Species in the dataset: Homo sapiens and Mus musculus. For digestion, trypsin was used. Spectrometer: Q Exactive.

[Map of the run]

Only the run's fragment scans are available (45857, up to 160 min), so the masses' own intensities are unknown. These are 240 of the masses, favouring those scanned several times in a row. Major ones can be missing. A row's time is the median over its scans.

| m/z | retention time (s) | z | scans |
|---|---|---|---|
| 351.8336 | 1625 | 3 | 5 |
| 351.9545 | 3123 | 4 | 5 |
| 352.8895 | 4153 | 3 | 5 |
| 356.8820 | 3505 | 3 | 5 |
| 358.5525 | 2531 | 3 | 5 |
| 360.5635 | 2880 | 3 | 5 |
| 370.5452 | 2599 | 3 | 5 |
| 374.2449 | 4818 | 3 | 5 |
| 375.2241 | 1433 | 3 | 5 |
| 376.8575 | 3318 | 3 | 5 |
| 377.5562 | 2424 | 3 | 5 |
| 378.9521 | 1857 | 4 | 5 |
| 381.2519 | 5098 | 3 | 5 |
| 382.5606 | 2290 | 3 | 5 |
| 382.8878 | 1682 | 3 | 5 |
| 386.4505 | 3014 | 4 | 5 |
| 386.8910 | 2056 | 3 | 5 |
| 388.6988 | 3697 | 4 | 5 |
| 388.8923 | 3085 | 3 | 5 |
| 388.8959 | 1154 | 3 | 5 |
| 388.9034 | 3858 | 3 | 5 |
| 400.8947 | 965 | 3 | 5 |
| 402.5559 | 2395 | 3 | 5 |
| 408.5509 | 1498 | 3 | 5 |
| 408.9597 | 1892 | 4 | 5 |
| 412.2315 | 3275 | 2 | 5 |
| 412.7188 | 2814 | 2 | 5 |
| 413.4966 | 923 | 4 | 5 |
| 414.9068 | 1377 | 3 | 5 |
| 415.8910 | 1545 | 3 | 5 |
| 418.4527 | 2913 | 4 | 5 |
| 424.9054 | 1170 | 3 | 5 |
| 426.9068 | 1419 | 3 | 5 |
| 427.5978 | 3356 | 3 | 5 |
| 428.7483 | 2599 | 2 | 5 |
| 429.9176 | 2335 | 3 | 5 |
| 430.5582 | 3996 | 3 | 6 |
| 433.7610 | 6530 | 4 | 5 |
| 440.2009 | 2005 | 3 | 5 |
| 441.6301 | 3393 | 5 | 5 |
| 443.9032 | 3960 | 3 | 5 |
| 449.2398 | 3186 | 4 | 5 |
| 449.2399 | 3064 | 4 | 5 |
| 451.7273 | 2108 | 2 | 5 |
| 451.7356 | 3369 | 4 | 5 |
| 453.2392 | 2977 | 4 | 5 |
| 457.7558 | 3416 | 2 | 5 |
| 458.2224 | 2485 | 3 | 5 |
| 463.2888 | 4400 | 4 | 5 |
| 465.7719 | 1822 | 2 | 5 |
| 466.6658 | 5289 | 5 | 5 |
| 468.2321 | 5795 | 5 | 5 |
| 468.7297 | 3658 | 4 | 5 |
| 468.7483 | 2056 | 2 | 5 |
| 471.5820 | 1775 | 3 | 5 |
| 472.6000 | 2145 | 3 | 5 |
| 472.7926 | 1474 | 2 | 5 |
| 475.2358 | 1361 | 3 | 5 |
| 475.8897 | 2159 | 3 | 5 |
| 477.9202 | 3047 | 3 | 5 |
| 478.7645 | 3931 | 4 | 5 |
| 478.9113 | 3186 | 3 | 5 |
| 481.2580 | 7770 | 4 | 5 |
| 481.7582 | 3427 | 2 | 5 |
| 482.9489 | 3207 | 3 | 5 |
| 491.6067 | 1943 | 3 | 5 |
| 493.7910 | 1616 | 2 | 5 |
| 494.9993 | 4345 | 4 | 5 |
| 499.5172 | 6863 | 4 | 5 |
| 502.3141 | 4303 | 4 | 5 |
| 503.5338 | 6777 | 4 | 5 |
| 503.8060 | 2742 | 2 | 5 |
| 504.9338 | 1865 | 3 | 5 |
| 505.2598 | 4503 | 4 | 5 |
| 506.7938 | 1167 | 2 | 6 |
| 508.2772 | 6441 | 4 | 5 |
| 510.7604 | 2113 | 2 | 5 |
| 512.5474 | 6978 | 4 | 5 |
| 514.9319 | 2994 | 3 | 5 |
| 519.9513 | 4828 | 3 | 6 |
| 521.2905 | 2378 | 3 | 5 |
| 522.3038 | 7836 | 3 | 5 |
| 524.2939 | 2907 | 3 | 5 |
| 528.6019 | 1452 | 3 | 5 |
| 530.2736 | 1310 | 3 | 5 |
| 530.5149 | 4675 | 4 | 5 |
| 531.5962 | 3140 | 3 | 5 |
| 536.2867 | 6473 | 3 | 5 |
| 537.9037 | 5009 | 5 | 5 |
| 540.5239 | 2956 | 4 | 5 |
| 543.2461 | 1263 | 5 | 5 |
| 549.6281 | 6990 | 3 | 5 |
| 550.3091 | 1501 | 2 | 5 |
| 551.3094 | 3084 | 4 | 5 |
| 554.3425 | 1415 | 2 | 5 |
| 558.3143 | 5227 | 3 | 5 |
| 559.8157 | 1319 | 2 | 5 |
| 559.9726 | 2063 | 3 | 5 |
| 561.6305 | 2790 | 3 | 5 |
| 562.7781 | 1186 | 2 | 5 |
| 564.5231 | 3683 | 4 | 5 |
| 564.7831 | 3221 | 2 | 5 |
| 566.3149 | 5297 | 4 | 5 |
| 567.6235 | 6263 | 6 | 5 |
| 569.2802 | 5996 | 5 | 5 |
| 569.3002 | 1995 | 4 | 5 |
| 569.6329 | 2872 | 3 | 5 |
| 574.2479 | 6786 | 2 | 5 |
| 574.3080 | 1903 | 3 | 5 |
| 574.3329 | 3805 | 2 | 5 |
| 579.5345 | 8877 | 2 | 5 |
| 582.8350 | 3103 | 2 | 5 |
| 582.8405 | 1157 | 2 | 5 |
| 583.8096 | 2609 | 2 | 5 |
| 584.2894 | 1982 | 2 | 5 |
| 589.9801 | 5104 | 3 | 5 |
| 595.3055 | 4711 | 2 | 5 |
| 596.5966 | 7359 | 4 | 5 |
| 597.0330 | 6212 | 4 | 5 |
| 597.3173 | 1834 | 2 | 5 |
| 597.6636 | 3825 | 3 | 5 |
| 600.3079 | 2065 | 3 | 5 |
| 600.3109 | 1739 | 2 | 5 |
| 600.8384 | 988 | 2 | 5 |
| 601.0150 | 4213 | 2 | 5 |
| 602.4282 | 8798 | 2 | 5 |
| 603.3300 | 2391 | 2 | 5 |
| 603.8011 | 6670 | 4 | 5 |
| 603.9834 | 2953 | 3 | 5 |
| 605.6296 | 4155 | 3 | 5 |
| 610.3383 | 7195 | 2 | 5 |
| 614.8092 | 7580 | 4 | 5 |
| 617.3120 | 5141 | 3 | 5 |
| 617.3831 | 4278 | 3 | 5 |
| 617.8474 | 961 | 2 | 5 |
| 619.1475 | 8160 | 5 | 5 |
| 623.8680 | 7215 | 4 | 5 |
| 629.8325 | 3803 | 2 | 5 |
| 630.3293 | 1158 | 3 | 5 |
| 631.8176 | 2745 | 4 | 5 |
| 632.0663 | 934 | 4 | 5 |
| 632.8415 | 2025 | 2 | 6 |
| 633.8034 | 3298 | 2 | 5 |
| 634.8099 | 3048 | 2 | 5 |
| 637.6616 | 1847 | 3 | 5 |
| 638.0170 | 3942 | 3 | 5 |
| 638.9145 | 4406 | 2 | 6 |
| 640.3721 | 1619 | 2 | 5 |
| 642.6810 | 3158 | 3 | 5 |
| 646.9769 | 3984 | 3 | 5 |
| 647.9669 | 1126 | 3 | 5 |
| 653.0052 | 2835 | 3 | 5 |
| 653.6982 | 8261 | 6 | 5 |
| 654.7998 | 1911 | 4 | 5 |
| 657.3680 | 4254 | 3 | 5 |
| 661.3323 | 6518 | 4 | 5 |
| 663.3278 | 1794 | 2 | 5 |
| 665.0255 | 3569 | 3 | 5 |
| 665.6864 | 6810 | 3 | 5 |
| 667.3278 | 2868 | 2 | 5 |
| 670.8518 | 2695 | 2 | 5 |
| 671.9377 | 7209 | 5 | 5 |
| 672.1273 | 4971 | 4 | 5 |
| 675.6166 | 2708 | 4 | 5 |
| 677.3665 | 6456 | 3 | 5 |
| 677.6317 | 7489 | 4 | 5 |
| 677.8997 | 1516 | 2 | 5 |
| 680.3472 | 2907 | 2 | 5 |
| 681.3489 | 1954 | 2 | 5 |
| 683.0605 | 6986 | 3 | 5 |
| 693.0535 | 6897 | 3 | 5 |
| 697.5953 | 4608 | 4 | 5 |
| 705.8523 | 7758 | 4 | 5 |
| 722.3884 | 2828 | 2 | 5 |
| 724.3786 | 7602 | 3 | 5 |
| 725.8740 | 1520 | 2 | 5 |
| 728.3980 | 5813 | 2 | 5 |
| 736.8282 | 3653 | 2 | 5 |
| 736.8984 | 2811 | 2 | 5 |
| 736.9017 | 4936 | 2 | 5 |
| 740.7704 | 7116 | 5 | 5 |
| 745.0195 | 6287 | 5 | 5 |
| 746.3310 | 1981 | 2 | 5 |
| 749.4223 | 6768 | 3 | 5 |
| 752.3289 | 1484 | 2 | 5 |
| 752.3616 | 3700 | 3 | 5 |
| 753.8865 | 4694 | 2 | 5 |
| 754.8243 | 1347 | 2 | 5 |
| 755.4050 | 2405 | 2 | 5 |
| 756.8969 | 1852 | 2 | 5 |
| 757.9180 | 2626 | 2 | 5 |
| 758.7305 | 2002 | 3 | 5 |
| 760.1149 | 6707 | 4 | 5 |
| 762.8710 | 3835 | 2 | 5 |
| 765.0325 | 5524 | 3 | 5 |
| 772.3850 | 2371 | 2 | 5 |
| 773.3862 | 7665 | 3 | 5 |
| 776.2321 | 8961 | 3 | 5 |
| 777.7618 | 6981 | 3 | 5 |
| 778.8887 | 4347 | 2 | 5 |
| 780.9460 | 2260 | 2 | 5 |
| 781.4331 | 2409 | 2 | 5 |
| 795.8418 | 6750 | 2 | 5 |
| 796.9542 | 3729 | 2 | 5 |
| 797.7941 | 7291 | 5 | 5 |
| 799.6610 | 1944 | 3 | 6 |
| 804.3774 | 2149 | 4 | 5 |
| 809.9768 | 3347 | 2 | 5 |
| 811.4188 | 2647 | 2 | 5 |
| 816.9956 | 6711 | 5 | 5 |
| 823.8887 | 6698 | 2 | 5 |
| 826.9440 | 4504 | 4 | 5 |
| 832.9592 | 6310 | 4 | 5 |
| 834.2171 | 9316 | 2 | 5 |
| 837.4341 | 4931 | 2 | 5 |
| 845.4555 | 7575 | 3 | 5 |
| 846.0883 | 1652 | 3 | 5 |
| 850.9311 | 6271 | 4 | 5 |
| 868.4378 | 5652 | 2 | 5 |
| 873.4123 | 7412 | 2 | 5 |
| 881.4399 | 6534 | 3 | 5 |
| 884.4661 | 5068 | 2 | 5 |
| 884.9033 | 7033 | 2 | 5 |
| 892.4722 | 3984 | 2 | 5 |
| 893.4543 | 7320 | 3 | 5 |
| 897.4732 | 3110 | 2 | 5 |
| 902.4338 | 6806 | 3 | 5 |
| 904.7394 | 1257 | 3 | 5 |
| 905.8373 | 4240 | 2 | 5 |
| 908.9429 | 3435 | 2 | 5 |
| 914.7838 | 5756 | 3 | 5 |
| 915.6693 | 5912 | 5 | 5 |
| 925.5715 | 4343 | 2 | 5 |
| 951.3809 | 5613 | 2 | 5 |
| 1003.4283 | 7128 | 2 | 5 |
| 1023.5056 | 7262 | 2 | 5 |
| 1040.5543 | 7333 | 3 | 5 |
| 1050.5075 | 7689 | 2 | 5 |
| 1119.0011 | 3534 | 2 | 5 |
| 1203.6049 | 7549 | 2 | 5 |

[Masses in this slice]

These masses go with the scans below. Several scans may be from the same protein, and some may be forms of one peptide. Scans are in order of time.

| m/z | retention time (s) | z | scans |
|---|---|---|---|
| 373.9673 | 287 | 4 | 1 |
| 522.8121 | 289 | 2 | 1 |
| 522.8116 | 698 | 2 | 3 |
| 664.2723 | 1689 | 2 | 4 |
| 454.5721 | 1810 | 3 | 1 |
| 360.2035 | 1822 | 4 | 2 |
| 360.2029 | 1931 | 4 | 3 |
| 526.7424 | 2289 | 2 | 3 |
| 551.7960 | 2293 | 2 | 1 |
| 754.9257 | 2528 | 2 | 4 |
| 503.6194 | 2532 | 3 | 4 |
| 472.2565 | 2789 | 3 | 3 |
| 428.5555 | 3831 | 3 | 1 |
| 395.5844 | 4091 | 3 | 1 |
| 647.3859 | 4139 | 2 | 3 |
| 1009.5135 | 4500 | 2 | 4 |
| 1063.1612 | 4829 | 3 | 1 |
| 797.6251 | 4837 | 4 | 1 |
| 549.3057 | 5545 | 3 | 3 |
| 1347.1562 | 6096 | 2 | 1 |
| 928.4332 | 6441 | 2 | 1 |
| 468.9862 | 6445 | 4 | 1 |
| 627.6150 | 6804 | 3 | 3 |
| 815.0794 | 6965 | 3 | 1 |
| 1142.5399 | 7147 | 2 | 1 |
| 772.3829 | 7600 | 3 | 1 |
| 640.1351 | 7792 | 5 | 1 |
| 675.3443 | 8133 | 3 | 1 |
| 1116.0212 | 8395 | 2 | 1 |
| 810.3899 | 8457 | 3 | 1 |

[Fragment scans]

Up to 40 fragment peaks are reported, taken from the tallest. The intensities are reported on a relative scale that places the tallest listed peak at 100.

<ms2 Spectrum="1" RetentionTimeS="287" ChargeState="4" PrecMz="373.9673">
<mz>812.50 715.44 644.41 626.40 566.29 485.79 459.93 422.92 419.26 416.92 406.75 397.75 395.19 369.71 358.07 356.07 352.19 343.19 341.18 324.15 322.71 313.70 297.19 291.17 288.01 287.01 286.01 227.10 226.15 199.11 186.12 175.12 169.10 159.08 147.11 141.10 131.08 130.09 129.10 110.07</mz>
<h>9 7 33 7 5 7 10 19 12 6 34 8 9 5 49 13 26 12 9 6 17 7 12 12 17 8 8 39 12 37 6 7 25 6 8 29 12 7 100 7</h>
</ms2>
Assignments: 147.11 (y1 +K), 291.17 (y3 +GS), 419.26 (y4 +K), 644.41 (y6 +PK), 322.71 (y6²⁺), 715.44 (y7 +A), 812.50 (y8 +P), 406.75 (y8²⁺), 485.79 (y10²⁺ +SA), 422.92 (y13³⁺ +PAK), 227.10 (b2 +PE), 324.15 (b3 +P), 395.19 (b4 +A), 341.18 (b7²⁺ +KSA), 129.10 (y1-H2O), 130.09 (y1-NH3), 626.40 (y6-H2O), 313.70 (y6-H2O²⁺), 397.75 (y8-H2O²⁺), 199.11 (a2), 369.71 (prec-NH3⁴⁺), 131.08 (internal-SA-CO), 141.10 (internal-PA-CO), 159.08 (internal-SA), 169.10 (internal-PA), 186.12 (internal-KG), 226.15 (internal-PK), 297.19 (internal-PAK)
Interpretation: PEPAKSAPAPKKGSK
Reliability: firm

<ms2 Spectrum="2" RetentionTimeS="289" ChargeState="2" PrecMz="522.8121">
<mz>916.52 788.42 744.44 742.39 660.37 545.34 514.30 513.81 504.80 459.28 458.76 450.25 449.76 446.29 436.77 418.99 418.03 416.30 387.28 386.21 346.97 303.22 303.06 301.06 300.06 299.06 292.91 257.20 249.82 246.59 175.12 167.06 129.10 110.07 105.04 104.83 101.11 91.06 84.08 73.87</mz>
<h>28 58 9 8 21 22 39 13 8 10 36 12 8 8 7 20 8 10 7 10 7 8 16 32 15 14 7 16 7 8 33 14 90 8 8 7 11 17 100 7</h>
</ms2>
Assignments: 175.12 (y1 +R), 303.22 (y2 +K), 416.30 (y3 +L), 545.34 (y4 +E), 660.37 (y5 +D), 788.42 (y6 +Q), 916.52 (y7 +K), 458.76 (y7²⁺), 257.20 (b2 +KK), 386.21 (y6-NH3²⁺), 449.76 (y7-H2O²⁺), 450.25 (y7-NH3²⁺), 101.11 (a1), 513.81 (prec-H2O²⁺), 514.30 (prec-NH3²⁺), 84.08 (K-NH3 immonium)
Interpretation: KKQDELKR
Reliability: firm

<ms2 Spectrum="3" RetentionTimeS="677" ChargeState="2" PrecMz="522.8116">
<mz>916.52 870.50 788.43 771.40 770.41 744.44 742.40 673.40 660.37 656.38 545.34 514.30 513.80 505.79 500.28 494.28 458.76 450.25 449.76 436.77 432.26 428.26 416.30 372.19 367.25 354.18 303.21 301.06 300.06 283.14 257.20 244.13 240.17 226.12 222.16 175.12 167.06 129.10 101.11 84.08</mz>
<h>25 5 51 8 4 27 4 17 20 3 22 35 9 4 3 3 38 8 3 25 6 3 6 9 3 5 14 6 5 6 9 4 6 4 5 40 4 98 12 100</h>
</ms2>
The same precursor as scan 2, but 6 min later. Shared peaks include scan 2's y1, y2, y3, y4, y5, y6, y7 and y7²⁺.
Assignments: 175.12 (y1 +R), 303.21 (y2 +K), 416.30 (y3 +L), 545.34 (y4 +E), 660.37 (y5 +D), 788.43 (y6 +Q), 916.52 (y7 +K), 458.76 (y7²⁺), 257.20 (b2 +KK), 500.28 (b4 +QD), 742.40 (b6 +EL), 870.50 (b7 +K), 770.41 (y6-H2O), 771.40 (y6-NH3), 449.76 (y7-H2O²⁺), 450.25 (y7-NH3²⁺), 240.17 (b2-NH3), 367.25 (b3-H2O), 101.11 (a1), 514.30 (prec-NH3²⁺), 372.19 (internal-KQD), 84.08 (K-NH3 immonium)
Interpretation: KKQDELKR
Reliability: firm

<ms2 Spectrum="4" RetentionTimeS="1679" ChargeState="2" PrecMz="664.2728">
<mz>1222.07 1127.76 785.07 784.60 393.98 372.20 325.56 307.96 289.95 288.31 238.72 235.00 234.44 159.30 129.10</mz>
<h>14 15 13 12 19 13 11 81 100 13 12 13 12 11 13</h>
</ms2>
Assignments: 372.20 (b4)
Interpretation: RSGASILQAGC(+57.02)UG
Reliability: tentative

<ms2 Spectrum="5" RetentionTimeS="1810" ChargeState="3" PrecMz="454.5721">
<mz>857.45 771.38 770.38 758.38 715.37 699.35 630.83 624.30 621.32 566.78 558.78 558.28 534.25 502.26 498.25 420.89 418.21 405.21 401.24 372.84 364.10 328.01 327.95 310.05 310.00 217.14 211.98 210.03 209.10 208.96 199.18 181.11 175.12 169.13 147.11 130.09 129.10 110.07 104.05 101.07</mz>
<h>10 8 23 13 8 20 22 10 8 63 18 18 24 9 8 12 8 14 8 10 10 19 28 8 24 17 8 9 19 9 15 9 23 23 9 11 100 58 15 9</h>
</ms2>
Assignments: 175.12 (y1 +R), 405.21 (y3 +TE), 534.25 (y4 +E), 502.26 (y8²⁺), 566.78 (y9²⁺ +E), 630.83 (y10²⁺ +K), 420.89 (y10³⁺)
Interpretation: TKEREALETER
Reliability: firm

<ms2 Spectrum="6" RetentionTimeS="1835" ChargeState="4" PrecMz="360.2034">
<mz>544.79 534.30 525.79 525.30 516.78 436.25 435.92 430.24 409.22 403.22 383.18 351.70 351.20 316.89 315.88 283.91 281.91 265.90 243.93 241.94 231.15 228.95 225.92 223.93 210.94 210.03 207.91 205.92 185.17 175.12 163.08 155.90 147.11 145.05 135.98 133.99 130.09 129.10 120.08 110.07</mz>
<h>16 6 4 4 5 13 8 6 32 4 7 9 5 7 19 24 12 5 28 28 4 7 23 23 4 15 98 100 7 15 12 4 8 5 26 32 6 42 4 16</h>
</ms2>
Assignments: 175.12 (y1 +R), 231.15 (y4²⁺ +SAK), 544.79 (y10²⁺), 409.22 (y11³⁺ +H), 185.17 (a2), 110.07 (H immonium)
Interpretation: LVHGREGLDSAKR
Reliability: good

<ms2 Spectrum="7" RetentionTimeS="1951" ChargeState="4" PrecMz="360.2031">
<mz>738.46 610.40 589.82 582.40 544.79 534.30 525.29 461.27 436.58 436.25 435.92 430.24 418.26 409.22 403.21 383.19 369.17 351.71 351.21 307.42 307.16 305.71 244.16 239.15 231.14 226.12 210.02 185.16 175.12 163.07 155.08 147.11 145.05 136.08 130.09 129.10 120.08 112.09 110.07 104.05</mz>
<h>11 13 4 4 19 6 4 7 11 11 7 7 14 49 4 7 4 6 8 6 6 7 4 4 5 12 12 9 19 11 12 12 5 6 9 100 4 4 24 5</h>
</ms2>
Same precursor as scan 6, but 2 min later. Recurring here: that scan's y1, y4²⁺, y10²⁺ and y11³⁺.
Assignments: 175.12 (y1 +R), 231.14 (y4²⁺ +SAK), 544.79 (y10²⁺), 409.22 (y11³⁺ +H), 307.16 (y11⁴⁺), 185.16 (a2), 110.07 (H immonium), 112.09 (R-NH3 immonium), 307.42 (y11⁴⁺ iso1)
Interpretation: LVHGREGLDSAKR
Reliability: good

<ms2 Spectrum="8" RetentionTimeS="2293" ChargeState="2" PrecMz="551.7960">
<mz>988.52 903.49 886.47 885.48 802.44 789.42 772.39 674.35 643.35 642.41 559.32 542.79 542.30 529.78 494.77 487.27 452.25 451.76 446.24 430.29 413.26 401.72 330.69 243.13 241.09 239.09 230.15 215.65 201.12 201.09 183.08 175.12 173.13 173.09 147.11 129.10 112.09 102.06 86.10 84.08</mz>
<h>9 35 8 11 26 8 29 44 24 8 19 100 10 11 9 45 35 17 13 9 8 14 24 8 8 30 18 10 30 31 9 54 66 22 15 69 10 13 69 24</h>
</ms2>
Assignments: 175.12 (y1 +R), 430.29 (y3 +RV), 330.69 (y5²⁺ +TE), 789.42 (y6 +E), 451.76 (y7²⁺ +L), 487.27 (y8²⁺ +A), 201.09 (b2 +EA), 413.26 (y3-NH3), 542.30 (y4-NH3), 643.35 (y5-NH3), 772.39 (y6-NH3), 885.48 (y7-NH3), 183.08 (b2-H2O), 102.06 (a1), 173.09 (a2), 542.79 (prec-H2O²⁺), 243.13 (internal-LE), 86.10 (L/I immonium), 112.09 (R-NH3 immonium)
Interpretation: EALETERVR
Reliability: firm
Further peaks fit a co-eluting peptide: SLTKDLGGNAK, charge 2, m/z 552.31; its peaks: 147.11 (y1), 201.12 (b2), 446.24 (y5), 559.32 (y6), 674.35 (y7), 802.44 (y8), 886.47 (b9), 903.49 (y9)

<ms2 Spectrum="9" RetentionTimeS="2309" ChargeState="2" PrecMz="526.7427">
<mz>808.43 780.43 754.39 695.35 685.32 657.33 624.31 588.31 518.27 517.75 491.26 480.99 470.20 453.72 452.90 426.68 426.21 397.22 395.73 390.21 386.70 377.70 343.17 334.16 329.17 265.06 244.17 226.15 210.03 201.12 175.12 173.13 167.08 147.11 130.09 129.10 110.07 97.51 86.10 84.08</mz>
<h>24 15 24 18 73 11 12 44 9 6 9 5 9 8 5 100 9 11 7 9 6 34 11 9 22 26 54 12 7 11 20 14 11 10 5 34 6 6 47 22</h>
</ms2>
Assignments: none made
Interpretation: unidentified

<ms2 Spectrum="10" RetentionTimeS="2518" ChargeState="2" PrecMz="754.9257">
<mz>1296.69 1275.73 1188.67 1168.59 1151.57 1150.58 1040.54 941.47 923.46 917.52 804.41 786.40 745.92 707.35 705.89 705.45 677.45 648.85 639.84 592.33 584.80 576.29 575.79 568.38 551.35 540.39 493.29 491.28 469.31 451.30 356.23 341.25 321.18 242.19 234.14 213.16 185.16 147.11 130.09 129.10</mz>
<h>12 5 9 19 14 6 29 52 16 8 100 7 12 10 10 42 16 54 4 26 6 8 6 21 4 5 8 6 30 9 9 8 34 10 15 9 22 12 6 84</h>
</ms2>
Assignments: 147.11 (y1 +K), 234.14 (y2 +S), 321.18 (y3 +S), 491.28 (y5 +GI), 592.33 (y6 +T), 707.35 (y7 +D), 804.41 (y8 +P), 941.47 (y9 +H), 1040.54 (y10 +V), 1168.59 (y11 +Q), 584.80 (y11²⁺), 1296.69 (y12 +K), 648.85 (y12²⁺), 213.16 (b2 +VL), 341.25 (b3 +K), 469.31 (b4 +Q), 568.38 (b5 +V), 917.52 (b8 +HPD), 1188.67 (b11 +TGI), 129.10 (y1-H2O), 130.09 (y1-NH3), 786.40 (y8-H2O), 923.46 (y9-H2O), 1150.58 (y11-H2O), 1151.57 (y11-NH3), 575.79 (y11-H2O²⁺), 576.29 (y11-NH3²⁺), 639.84 (y12-H2O²⁺), 451.30 (b4-H2O), 551.35 (b5-NH3), 185.16 (a2), 540.39 (a5), 745.92 (prec-H2O²⁺), 242.19 (internal-LK), 356.23 (internal-KQV), 493.29 (internal-KQVH)
Interpretation: VLKQVHPDTGISSK
Reliability: firm

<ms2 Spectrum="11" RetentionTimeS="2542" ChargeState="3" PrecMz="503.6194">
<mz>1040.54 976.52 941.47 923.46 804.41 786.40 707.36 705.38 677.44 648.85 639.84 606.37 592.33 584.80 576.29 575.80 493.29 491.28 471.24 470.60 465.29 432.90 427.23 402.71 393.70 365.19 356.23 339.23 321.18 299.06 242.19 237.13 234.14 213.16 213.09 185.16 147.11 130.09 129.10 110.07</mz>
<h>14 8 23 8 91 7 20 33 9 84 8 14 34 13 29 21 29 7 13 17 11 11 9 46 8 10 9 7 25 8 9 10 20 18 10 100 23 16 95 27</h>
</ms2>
Same neutral mass as scan 10, at another charge and at about the same time. Recurring here: that scan's y5, y6, y7, y8, y9, y10, y11²⁺ and y12²⁺.
Assignments: 147.11 (y1 +K), 234.14 (y2 +S), 321.18 (y3 +S), 491.28 (y5 +GI), 592.33 (y6 +T), 707.36 (y7 +D), 804.41 (y8 +P), 402.71 (y8²⁺), 941.47 (y9 +H), 471.24 (y9²⁺), 1040.54 (y10 +V), 584.80 (y11²⁺ +Q), 648.85 (y12²⁺ +K), 432.90 (y12³⁺), 470.60 (y13³⁺ +L), 213.16 (b2 +VL), 129.10 (y1-H2O), 130.09 (y1-NH3), 786.40 (y8-H2O), 393.70 (y8-H2O²⁺), 923.46 (y9-H2O), 575.80 (y11-H2O²⁺), 576.29 (y11-NH3²⁺), 639.84 (y12-H2O²⁺), 185.16 (a2), 213.09 (internal-PD), 237.13 (internal-VH), 242.19 (internal-LK), 356.23 (internal-KQV), 365.19 (internal-QVH), 493.29 (internal-KQVH), 110.07 (H immonium)
Interpretation: VLKQVHPDTGISSK
Reliability: firm

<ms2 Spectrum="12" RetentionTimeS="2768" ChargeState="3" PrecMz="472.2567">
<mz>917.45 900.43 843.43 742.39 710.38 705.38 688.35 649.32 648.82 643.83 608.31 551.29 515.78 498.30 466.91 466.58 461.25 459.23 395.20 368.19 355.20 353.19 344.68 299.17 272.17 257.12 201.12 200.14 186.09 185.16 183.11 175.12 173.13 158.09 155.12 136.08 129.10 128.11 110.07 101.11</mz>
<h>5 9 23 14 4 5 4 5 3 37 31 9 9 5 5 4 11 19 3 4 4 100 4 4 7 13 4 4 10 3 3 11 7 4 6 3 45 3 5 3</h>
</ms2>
Assignments: 175.12 (y1 +R), 395.20 (y3 +GY), 705.38 (y6 +GPR), 353.19 (y6²⁺), 917.45 (y8 +PD), 459.23 (y8²⁺), 515.78 (y9²⁺ +I), 551.29 (y10²⁺ +A), 608.31 (y11²⁺ +N), 643.83 (y12²⁺ +A), 200.14 (b2 +KA), 498.30 (b5 +NAI), 710.38 (b7 +PD), 158.09 (y1-NH3), 688.35 (y6-NH3), 344.68 (y6-NH3²⁺), 900.43 (y8-NH3), 183.11 (b2-NH3), 368.19 (b4-NH3), 101.11 (a1), 466.58 (prec-NH3³⁺), 186.09 (internal-AN), 257.12 (internal-ANA), 299.17 (internal-NAI), 136.08 (Y immonium), 466.91 (prec-NH3³⁺ iso1)
Interpretation: KANAIPDGPRGYR
Reliability: firm

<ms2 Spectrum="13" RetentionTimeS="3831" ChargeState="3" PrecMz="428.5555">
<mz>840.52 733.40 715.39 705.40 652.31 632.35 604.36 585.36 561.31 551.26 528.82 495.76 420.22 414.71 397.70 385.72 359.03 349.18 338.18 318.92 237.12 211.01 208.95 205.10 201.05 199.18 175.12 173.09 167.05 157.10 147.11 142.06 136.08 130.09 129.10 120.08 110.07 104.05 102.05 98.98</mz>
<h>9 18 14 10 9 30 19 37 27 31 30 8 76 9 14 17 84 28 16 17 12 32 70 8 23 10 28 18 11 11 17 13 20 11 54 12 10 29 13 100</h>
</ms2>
Assignments: 175.12 (y1 +R), 349.18 (y3 +SS), 420.22 (y4 +A), 551.26 (y5 +M), 652.31 (y6 +T), 561.31 (b5), 632.35 (b6 +A), 733.40 (b7 +T), 715.39 (b7-H2O), 604.36 (a6), 705.40 (a7), 104.05 (M immonium), 120.08 (F immonium)
Interpretation: RLFSGATMASSR
Reliability: firm

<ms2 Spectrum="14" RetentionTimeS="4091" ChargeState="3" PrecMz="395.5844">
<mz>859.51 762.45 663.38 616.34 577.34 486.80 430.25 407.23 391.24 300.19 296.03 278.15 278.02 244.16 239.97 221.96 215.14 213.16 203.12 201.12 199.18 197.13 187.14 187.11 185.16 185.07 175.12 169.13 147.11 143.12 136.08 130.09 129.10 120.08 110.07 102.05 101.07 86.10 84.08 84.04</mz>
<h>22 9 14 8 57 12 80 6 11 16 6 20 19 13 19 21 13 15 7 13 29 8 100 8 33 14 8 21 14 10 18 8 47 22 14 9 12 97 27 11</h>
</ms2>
Assignments: 147.11 (y1 +K), 244.16 (y2 +P), 407.23 (y3 +Y), 663.38 (y5 +KQ), 762.45 (y6 +V), 859.51 (y7 +P), 430.25 (y7²⁺), 486.80 (y8²⁺ +I), 213.16 (b2 +VL), 129.10 (y1-H2O), 130.09 (y1-NH3), 185.16 (a2), 616.34 (internal-PVKQY), 84.04 (Q-NH3 immonium), 84.08 (K-NH3 immonium), 86.10 (L/I immonium), 101.07 (Q immonium), 136.08 (Y immonium)
Interpretation: VLIPVKQYPK
Reliability: firm

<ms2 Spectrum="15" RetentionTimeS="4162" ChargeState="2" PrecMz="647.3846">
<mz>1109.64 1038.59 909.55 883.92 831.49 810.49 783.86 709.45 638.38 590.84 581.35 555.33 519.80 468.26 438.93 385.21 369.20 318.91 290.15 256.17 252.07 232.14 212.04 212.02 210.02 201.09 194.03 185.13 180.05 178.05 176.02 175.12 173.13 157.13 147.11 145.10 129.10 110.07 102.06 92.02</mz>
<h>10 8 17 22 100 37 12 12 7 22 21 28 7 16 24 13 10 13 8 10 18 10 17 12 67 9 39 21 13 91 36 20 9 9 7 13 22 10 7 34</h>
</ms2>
Assignments: 175.12 (y1 +R), 232.14 (y2 +G), 369.20 (y3 +H), 468.26 (y4 +V), 581.35 (y5 +L), 709.45 (y6 +K), 810.49 (y7 +T), 909.55 (y8 +V), 1038.59 (y9 +E), 519.80 (y9²⁺), 1109.64 (y10 +A), 555.33 (y10²⁺), 590.84 (y11²⁺ +A), 185.13 (b2 +LA), 256.17 (b3 +A), 385.21 (b4 +E), 157.13 (a2), 638.38 (prec-H2O²⁺), 102.06 (E immonium), 110.07 (H immonium)
Interpretation: LAAEVTKLVHGR
Reliability: firm

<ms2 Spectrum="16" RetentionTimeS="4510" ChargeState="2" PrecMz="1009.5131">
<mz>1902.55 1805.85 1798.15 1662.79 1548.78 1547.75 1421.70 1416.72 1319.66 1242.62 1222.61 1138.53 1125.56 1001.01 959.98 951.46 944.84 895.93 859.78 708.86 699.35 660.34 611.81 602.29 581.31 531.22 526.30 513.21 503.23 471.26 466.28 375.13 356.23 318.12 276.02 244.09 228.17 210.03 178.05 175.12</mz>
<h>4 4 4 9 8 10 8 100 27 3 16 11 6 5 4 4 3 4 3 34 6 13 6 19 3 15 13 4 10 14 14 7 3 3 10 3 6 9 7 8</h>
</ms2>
Assignments: 175.12 (y1 +R), 466.28 (y3 +YK), 581.31 (y4 +D), 1125.56 (y10), 1222.61 (y11 +P), 611.81 (y11²⁺), 1319.66 (y12 +P), 660.34 (y12²⁺), 1416.72 (y13 +P), 708.86 (y13²⁺), 1547.75 (y14 +M), 1662.79 (y15 +D), 895.93 (y16²⁺ +Q), 959.98 (y17²⁺ +K), 228.17 (b2 +VK), 356.23 (b3 +Q), 471.26 (b4 +D), 602.29 (b5 +M), 699.35 (b6 +P), 951.46 (y17-NH3²⁺), 1001.01 (prec-NH3²⁺), 244.09 (internal-QD), 375.13 (internal-QDM), 503.23 (internal-KQDM)
Interpretation: VKQDMPPPGGYGPIDYKR
Reliability: firm

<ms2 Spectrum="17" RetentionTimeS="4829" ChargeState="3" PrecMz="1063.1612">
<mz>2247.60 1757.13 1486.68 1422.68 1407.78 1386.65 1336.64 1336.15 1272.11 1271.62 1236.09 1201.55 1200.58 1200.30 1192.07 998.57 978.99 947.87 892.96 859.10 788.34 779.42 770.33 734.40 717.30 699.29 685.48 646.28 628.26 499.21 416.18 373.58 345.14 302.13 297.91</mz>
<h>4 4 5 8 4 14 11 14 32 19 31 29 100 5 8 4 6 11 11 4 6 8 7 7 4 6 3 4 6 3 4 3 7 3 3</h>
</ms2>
Assignments: 998.57 (y10), 734.40 (y14²⁺), 892.96 (y17²⁺ +MAD), 978.99 (y19²⁺ +GD), 1200.58 (y23²⁺), 1236.09 (y24²⁺ +A), 1271.62 (y25²⁺ +A), 1336.15 (y26²⁺ +E), 1386.65 (y27²⁺ +T), 1486.68 (y29²⁺ +EA), 345.14 (b3 +SQE), 416.18 (b4 +A), 646.28 (b6 +TE), 717.30 (b7 +A), 788.34 (b8 +A), 1192.07 (y23-NH3²⁺), 499.21 (b5-H2O), 628.26 (b6-H2O), 699.29 (b7-H2O), 770.33 (b8-H2O), 302.13 (internal-EAT)
Interpretation: SQEATEAAPSC(+57.02)VGDMADTPRDAGLKQAPASR
Reliability: good

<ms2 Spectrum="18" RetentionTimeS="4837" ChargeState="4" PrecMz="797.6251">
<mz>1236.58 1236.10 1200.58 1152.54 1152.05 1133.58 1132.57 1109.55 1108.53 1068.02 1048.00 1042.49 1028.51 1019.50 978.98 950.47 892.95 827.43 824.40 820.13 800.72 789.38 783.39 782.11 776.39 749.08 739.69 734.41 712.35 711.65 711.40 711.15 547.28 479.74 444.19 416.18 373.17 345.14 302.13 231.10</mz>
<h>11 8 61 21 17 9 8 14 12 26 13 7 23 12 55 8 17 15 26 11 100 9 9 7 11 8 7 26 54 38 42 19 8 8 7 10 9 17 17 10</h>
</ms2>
The same neutral mass as scan 17, in a different charge state and at about the same time. Recurring here: scan 17's b3, b4, y14²⁺, y17²⁺, y19²⁺, y23²⁺ and y24²⁺.
Assignments: 734.41 (y14²⁺), 827.43 (y16²⁺ +AD), 892.95 (y17²⁺ +M), 950.47 (y18²⁺ +D), 978.98 (y19²⁺ +G), 1028.51 (y20²⁺ +V), 1108.53 (y21²⁺ +C(+57.02)), 1152.05 (y22²⁺ +S), 1200.58 (y23²⁺ +P), 800.72 (y23³⁺), 1236.10 (y24²⁺ +A), 824.40 (y24³⁺), 345.14 (b3 +SQE), 416.18 (b4 +A), 783.39 (y15-NH3²⁺), 1019.50 (y20-H2O²⁺), 231.10 (internal-TE), 302.13 (internal-EAT), 373.17 (internal-ATEA), 444.19 (internal-PSC(+57.02)V)
Interpretation: SQEATEAAPSC(+57.02)VGDMADTPRDAGLKQAPASR
Reliability: good

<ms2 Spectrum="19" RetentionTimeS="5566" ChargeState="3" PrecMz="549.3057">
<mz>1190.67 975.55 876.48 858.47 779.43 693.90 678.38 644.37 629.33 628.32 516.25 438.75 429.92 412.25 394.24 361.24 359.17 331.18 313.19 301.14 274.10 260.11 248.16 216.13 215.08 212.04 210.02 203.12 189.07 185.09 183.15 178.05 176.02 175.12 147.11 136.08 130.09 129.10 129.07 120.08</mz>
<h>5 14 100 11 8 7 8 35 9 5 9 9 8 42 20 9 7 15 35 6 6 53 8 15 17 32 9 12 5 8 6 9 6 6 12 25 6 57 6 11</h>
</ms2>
Assignments: 147.11 (y1 +K), 248.16 (y2 +T), 361.24 (y3 +L), 678.38 (y6 +SMV), 779.43 (y7 +T), 876.48 (y8 +P), 438.75 (y8²⁺), 975.55 (y9 +V), 1190.67 (y11 +SK), 644.37 (y12²⁺ +P), 693.90 (y13²⁺ +V), 129.07 (b2 +AG), 260.11 (b3 +M), 359.17 (b4 +V), 129.10 (y1-H2O), 130.09 (y1-NH3), 331.18 (y6-NH3²⁺), 858.47 (y8-H2O), 185.09 (internal-PS), 189.07 (internal-GM), 216.13 (internal-SK), 313.19 (internal-PSK), 412.25 (internal-VPSK), 516.25 (internal-PTSMV), 629.33 (internal-PTSMVL)
Interpretation: AGMVPSKVPTSMVLTK
Reliability: firm

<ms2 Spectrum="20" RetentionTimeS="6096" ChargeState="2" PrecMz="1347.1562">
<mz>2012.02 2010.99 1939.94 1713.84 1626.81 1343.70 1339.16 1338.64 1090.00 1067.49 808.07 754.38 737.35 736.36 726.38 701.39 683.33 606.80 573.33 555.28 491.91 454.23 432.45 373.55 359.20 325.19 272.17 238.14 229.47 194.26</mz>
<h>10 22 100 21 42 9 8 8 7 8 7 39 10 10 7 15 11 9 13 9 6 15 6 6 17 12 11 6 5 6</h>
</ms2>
Assignments: 272.17 (y2 +PR), 359.20 (y3 +S), 573.33 (y5 +TL), 701.39 (y6 +Q), 1343.70 (y12), 1626.81 (y15 +PGE), 1713.84 (y16 +S), 1939.94 (y18 +PE), 2010.99 (y19 +A), 325.19 (b3 +PVQ), 454.23 (b4 +E), 555.28 (b5 +T), 683.33 (b6 +Q), 754.38 (b7 +A), 1067.49 (b10 +PES), 736.36 (b7-H2O), 737.35 (b7-NH3), 726.38 (a7), 1338.64 (prec-NH3²⁺)
Interpretation: PVQETQAPESPGENSEQALQTLSPR
Reliability: firm

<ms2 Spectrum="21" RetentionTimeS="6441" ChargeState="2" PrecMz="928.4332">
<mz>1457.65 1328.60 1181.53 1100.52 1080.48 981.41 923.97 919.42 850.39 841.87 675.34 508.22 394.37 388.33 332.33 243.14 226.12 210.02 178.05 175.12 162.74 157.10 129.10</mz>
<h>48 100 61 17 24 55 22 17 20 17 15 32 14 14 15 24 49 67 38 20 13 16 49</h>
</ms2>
Assignments: none made
Interpretation: no peptide assigned

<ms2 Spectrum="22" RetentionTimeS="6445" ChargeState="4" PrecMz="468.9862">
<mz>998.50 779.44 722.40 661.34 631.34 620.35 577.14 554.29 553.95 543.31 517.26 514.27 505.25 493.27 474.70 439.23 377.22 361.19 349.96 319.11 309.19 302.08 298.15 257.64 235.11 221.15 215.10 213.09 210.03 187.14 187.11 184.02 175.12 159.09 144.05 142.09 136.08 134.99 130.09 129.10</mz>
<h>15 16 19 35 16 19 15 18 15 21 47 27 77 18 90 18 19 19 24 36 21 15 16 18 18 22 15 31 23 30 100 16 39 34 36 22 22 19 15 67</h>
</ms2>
Assignments: 175.12 (y1 +R), 377.22 (y3 +TT), 514.27 (y4 +H), 257.64 (y4²⁺), 661.34 (y5 +F), 517.26 (y9²⁺), 215.10 (b2 +DV), 187.11 (a2), 159.09 (W immonium)
Interpretation: DVPDWKVGESVFHTTR
Reliability: good

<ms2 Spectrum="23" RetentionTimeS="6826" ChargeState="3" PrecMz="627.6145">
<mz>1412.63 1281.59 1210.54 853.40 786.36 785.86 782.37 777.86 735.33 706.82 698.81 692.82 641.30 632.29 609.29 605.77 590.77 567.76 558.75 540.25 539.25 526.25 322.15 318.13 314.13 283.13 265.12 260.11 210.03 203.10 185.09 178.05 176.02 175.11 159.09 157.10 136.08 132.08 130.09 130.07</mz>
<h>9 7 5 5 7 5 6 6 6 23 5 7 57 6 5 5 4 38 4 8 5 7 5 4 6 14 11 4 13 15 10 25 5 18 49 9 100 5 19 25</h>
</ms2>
Assignments: 283.13 (y2 +YT), 203.10 (b2 +TT), 782.37 (b7), 853.40 (b8 +A), 539.25 (b10²⁺ +SH), 567.76 (b11²⁺ +G), 1281.59 (b12 +F), 641.30 (b12²⁺), 1412.63 (b13 +M), 706.82 (b13²⁺), 265.12 (y2-H2O), 185.09 (b2-H2O), 314.13 (b3-H2O), 558.75 (b11-H2O²⁺), 632.29 (b12-H2O²⁺), 175.11 (a2), 318.13 (internal-MW), 136.08 (Y immonium), 159.09 (W immonium)
Interpretation: TTEEALHASHGFMWYT
Reliability: firm

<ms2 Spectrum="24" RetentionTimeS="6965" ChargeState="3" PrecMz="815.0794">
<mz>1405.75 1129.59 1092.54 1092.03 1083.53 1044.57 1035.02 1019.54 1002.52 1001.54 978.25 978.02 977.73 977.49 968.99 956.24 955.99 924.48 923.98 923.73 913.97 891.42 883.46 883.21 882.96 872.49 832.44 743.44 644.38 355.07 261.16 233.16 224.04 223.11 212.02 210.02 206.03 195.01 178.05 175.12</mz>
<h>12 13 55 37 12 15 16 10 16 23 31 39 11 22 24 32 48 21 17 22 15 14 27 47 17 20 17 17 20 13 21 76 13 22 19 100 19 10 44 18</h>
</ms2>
Assignments: 644.38 (y5), 743.44 (y6 +V), 872.49 (y7 +E), 1001.54 (y8 +E), 1129.59 (y9 +Q), 1405.75 (y11 +YL), 977.49 (y15²⁺), 1035.02 (y16²⁺ +D), 1092.03 (y17²⁺ +N), 261.16 (b2 +FI), 968.99 (y15-NH3²⁺), 1083.53 (y17-NH3²⁺), 891.42 (b14-H2O²⁺), 233.16 (a2), 1092.54 (y17²⁺ iso1)
Interpretation: FINDQYEKYLQEEVNINRK
Reliability: firm

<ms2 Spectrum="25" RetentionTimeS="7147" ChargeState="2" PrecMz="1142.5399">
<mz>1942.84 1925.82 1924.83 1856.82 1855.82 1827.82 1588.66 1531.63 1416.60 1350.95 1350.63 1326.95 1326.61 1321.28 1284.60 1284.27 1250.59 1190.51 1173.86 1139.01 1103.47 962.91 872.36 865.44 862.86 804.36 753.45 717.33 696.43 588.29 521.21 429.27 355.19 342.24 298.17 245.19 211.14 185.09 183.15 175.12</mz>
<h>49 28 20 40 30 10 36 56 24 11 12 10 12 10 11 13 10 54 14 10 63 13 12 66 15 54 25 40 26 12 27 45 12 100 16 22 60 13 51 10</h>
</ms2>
Assignments: 245.19 (y2 +LL), 342.24 (y3 +P), 429.27 (y4 +S), 696.43 (y7 +PGL), 753.45 (y8 +G), 588.29 (b6), 717.33 (b7 +E), 804.36 (b8 +S), 1103.47 (b11 +PSD), 1190.51 (b12 +S), 1416.60 (b14 +PE), 1531.63 (b15 +D), 1588.66 (b16 +G), 1855.82 (b19 +PGL), 1942.84 (b20 +S), 862.86 (b18-H2O²⁺), 1924.83 (b20-H2O), 1925.82 (b20-NH3), 962.91 (b20-H2O²⁺), 1827.82 (a19), 183.15 (internal-PL-CO), 185.09 (internal-SP), 211.14 (internal-PL), 298.17 (internal-LSP), 355.19 (internal-PGLS), 1856.82 (b19 iso1)
Interpretation: RAGMATESPSDSPEDGPGLSPLL
Reliability: firm

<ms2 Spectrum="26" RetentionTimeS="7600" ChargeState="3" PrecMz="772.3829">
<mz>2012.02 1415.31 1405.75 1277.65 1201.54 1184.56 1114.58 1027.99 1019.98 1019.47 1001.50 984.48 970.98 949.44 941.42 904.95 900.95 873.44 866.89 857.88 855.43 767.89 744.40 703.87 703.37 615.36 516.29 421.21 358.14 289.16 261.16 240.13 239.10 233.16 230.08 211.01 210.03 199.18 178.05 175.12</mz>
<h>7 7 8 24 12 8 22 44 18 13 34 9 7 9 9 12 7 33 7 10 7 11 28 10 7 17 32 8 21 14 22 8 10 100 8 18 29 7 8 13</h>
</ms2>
Against scan 24, this peptide measures about 128.09 Da lighter. Recurring here: that scan's b2. Moved by the same mass: that scan's y5 to 516.29 (y4 here), y6 to 615.36 (y5 here), y7 to 744.40 (y6 here), y8 to 873.44 (y7 here), y9 to 1001.50 (y8 here).
Assignments: 175.12 (y1 +R), 289.16 (y2 +N), 516.29 (y4 +NI), 615.36 (y5 +V), 744.40 (y6 +E), 873.44 (y7 +E), 1001.50 (y8 +Q), 1114.58 (y9 +L), 1277.65 (y10 +Y), 1405.75 (y11 +K), 703.37 (y11²⁺), 767.89 (y12²⁺ +E), 970.98 (y15²⁺ +DQY), 1027.99 (y16²⁺ +N), 261.16 (b2 +FI), 1201.54 (b9), 855.43 (y7-H2O), 984.48 (y8-NH3), 904.95 (y14-NH3²⁺), 1019.47 (y16-NH3²⁺), 233.16 (a2), 230.08 (internal-ND), 358.14 (internal-NDQ), 703.87 (y11²⁺ iso1)
Interpretation: FINDQYEKYLQEEVNINR
Reliability: firm

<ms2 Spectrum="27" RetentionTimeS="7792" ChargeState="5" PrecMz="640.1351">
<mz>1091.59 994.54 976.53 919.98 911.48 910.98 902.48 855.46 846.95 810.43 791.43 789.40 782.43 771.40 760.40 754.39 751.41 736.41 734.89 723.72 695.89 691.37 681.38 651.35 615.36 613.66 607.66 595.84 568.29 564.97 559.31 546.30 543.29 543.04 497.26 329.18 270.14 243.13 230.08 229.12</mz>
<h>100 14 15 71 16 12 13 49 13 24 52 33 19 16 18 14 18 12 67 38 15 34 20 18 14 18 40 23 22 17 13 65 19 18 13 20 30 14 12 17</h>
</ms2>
Assignments: 691.37 (y11²⁺), 734.89 (y12²⁺ +S), 791.43 (y13²⁺ +I), 855.46 (y14²⁺ +Q), 919.98 (y15²⁺ +E), 613.66 (y15³⁺), 976.53 (y16²⁺ +I), 651.35 (y16³⁺), 559.31 (b5), 789.40 (b7 +TE), 902.48 (b8 +I), 782.43 (y13-H2O²⁺), 846.95 (y14-NH3²⁺), 910.98 (y15-H2O²⁺), 229.12 (internal-ID), 230.08 (internal-DN), 243.13 (internal-EL), 329.18 (internal-QIS), 911.48 (y15-H2O²⁺ iso1)
Interpretation: SKELTTEIDNNIEQISSYKSEITELRR
Reliability: good

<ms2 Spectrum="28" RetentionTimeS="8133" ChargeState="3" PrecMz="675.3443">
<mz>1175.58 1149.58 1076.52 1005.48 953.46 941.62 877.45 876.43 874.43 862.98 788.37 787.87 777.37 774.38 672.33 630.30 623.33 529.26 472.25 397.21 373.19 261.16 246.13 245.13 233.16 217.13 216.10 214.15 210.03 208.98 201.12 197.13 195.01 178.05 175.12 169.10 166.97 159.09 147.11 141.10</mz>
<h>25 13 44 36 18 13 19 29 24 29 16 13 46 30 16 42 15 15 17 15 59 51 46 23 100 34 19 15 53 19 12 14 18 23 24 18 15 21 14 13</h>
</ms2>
Assignments: none made
Interpretation: no peptide assigned
A peptide near this m/z would explain some peaks: FLSQPFQVAEVFTGHMGK, charge 3, m/z 675.01; its peaks: 147.11 (y1), 261.16 (b2), 529.26 (y5), 630.30 (y6), 777.37 (y7), 876.43 (y8), 1005.48 (y9), 1076.52 (y10), 1175.58 (y11)

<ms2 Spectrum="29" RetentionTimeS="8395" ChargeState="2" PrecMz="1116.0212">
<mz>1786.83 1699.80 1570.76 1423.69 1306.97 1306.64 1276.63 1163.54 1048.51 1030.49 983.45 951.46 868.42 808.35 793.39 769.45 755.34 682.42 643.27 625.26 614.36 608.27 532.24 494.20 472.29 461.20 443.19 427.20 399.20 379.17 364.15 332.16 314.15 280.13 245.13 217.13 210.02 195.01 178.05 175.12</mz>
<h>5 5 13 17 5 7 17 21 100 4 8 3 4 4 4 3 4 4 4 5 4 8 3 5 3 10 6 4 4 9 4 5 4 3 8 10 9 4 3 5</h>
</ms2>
Assignments: 175.12 (y1 +R), 379.17 (y3 +TC), 494.20 (y4 +D), 793.39 (y7 +SVL), 951.46 (y9 +GT), 1048.51 (y10 +P), 1163.54 (y11 +D), 1276.63 (y12 +L), 1423.69 (y13 +F), 1570.76 (y14 +F), 1699.80 (y15 +E), 1786.83 (y16 +S), 532.24 (b5), 808.35 (b7 +EF), 1030.49 (y10-H2O), 280.13 (b3-H2O), 427.20 (b4-H2O), 643.27 (b6-H2O), 217.13 (internal-PF-CO), 245.13 (internal-PF), 314.15 (internal-PFS-H2O), 332.16 (internal-PFS), 364.15 (internal-FSE), 461.20 (internal-PFSE), 608.27 (internal-PFSEF), 755.34 (internal-PFSEFF)
Interpretation: EAPFSEFFLDPGTSVLDTCR
Reliability: firm

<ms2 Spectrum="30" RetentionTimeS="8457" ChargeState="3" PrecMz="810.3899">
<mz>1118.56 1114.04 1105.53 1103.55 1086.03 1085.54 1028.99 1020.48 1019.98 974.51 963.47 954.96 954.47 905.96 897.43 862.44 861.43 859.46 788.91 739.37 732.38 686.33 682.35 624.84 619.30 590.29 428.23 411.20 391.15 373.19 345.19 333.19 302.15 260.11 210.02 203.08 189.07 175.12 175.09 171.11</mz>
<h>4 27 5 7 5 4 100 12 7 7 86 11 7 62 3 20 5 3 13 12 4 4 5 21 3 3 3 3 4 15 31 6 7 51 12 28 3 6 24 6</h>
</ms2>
Assignments: 175.12 (y1 +R), 333.19 (y3 +AS), 590.29 (y6 +AGE), 859.46 (y8 +RI), 624.84 (y11²⁺ +IFE), 682.35 (y12²⁺ +D), 739.37 (y13²⁺ +N), 788.91 (y14²⁺ +V), 862.44 (y15²⁺ +F), 905.96 (y16²⁺ +S), 963.47 (y17²⁺ +N(+0.98)), 1028.99 (y18²⁺ +M), 1114.04 (y20²⁺ +GI), 203.08 (b2 +AM), 260.11 (b3 +G), 373.19 (b4 +I), 1118.56 (y10-NH3), 954.47 (y17-H2O²⁺), 954.96 (y17-NH3²⁺), 1019.98 (y18-H2O²⁺), 1020.48 (y18-NH3²⁺), 1105.53 (y20-NH3²⁺), 175.09 (a2), 345.19 (a4), 171.11 (internal-GI), 189.07 (internal-MG), 302.15 (internal-MGI)
Interpretation: AMGIMN(+0.98)SFVNDIFERIAGEASR
Reliability: firm

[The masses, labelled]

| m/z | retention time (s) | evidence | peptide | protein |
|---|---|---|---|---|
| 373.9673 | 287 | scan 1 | PEPAKSAPAPKKGSK | H2BC11 (or a close relative) |
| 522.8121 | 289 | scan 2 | KKQDELKR | ATP5ME |
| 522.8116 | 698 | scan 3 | KKQDELKR | ATP5ME |
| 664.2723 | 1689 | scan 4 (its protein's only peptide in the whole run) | RSGASILQAGC(+57.02)UG (uncertain) | TXNRD1, if the peptide is right (rests on one peptide) |
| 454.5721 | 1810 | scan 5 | TKEREALETER | YARS2 |
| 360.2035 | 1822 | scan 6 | LVHGREGLDSAKR | YARS2 |
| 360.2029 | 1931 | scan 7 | LVHGREGLDSAKR | YARS2 |
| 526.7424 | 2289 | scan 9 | unknown | - |
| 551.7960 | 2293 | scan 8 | EALETERVR | YARS2 |
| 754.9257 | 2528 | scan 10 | VLKQVHPDTGISSK | H2BC11 (or a close relative) |
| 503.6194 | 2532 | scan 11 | VLKQVHPDTGISSK | H2BC11 (or a close relative) |
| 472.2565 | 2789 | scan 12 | KANAIPDGPRGYR | YARS2 |
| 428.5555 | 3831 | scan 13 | RLFSGATMASSR | SLC25A10 |
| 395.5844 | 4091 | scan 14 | VLIPVKQYPK | KHDRBS1 (or a close relative) |
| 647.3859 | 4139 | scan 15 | LAAEVTKLVHGR | YARS2 |
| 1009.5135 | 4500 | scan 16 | VKQDMPPPGGYGPIDYKR | NDUFA13 |
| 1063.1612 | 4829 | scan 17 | SQEATEAAPSC(+57.02)VGDMADTPRDAGLKQAPASR | SEPTIN9 |
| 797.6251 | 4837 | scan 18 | SQEATEAAPSC(+57.02)VGDMADTPRDAGLKQAPASR | SEPTIN9 |
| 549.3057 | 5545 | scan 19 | AGMVPSKVPTSMVLTK | MAVS |
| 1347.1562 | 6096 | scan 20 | PVQETQAPESPGENSEQALQTLSPR | MAVS |
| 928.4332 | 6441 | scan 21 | unknown | - |
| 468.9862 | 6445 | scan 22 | DVPDWKVGESVFHTTR | NDUFA13 |
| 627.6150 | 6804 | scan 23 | TTEEALHASHGFMWYT | NDUFA13 |
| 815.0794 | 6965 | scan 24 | FINDQYEKYLQEEVNINRK | SEPTIN9 |
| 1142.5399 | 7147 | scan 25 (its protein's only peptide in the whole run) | RAGMATESPSDSPEDGPGLSPLL | TRMU (rests on one peptide) |
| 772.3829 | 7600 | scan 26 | FINDQYEKYLQEEVNINR | SEPTIN9 |
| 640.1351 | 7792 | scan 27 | SKELTTEIDNNIEQISSYKSEITELRR | KRT10 (or a close relative), a contaminant |
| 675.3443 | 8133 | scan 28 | unknown | - |
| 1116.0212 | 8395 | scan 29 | EAPFSEFFLDPGTSVLDTCR | YARS2 |
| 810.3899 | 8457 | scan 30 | AMGIMN(+0.98)SFVNDIFERIAGEASR | H2BC11 (or a close relative) |

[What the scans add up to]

- Scans 1, 10, 11 and 30: 3 peptides of Histone H2B type 1-J (H2BC11, P06899). These scans cover residues 2-16 and 45-80 of its 126 residues. Each could also come from a close relative.
- Scans 5, 6, 7, 8, 12, 15 and 29: 6 peptides of Tyrosine--tRNA ligase, mitochondrial (YARS2, Q9Y2Z4). These scans cover residues 126-138, 349-368 and 395-427 of its 477 residues.
- Scans 16, 22 and 23: 3 peptides of NADH dehydrogenase [ubiquinone] 1 alpha subcomplex subunit 13 (NDUFA13, Q9P0J0). These scans cover residues 6-23, 100-115 and 129-144 of its 144 residues.
- Scans 17, 18, 24 and 26: 3 peptides of Septin-9 (SEPTIN9, Q9UHD8). These scans cover residues 238-268 and 382-400 of its 586 residues.
- Scans 19 and 20: 2 peptides of Mitochondrial antiviral-signaling protein (MAVS, Q7Z434). These scans cover residues 143-167 and 356-371 of its 540 residues.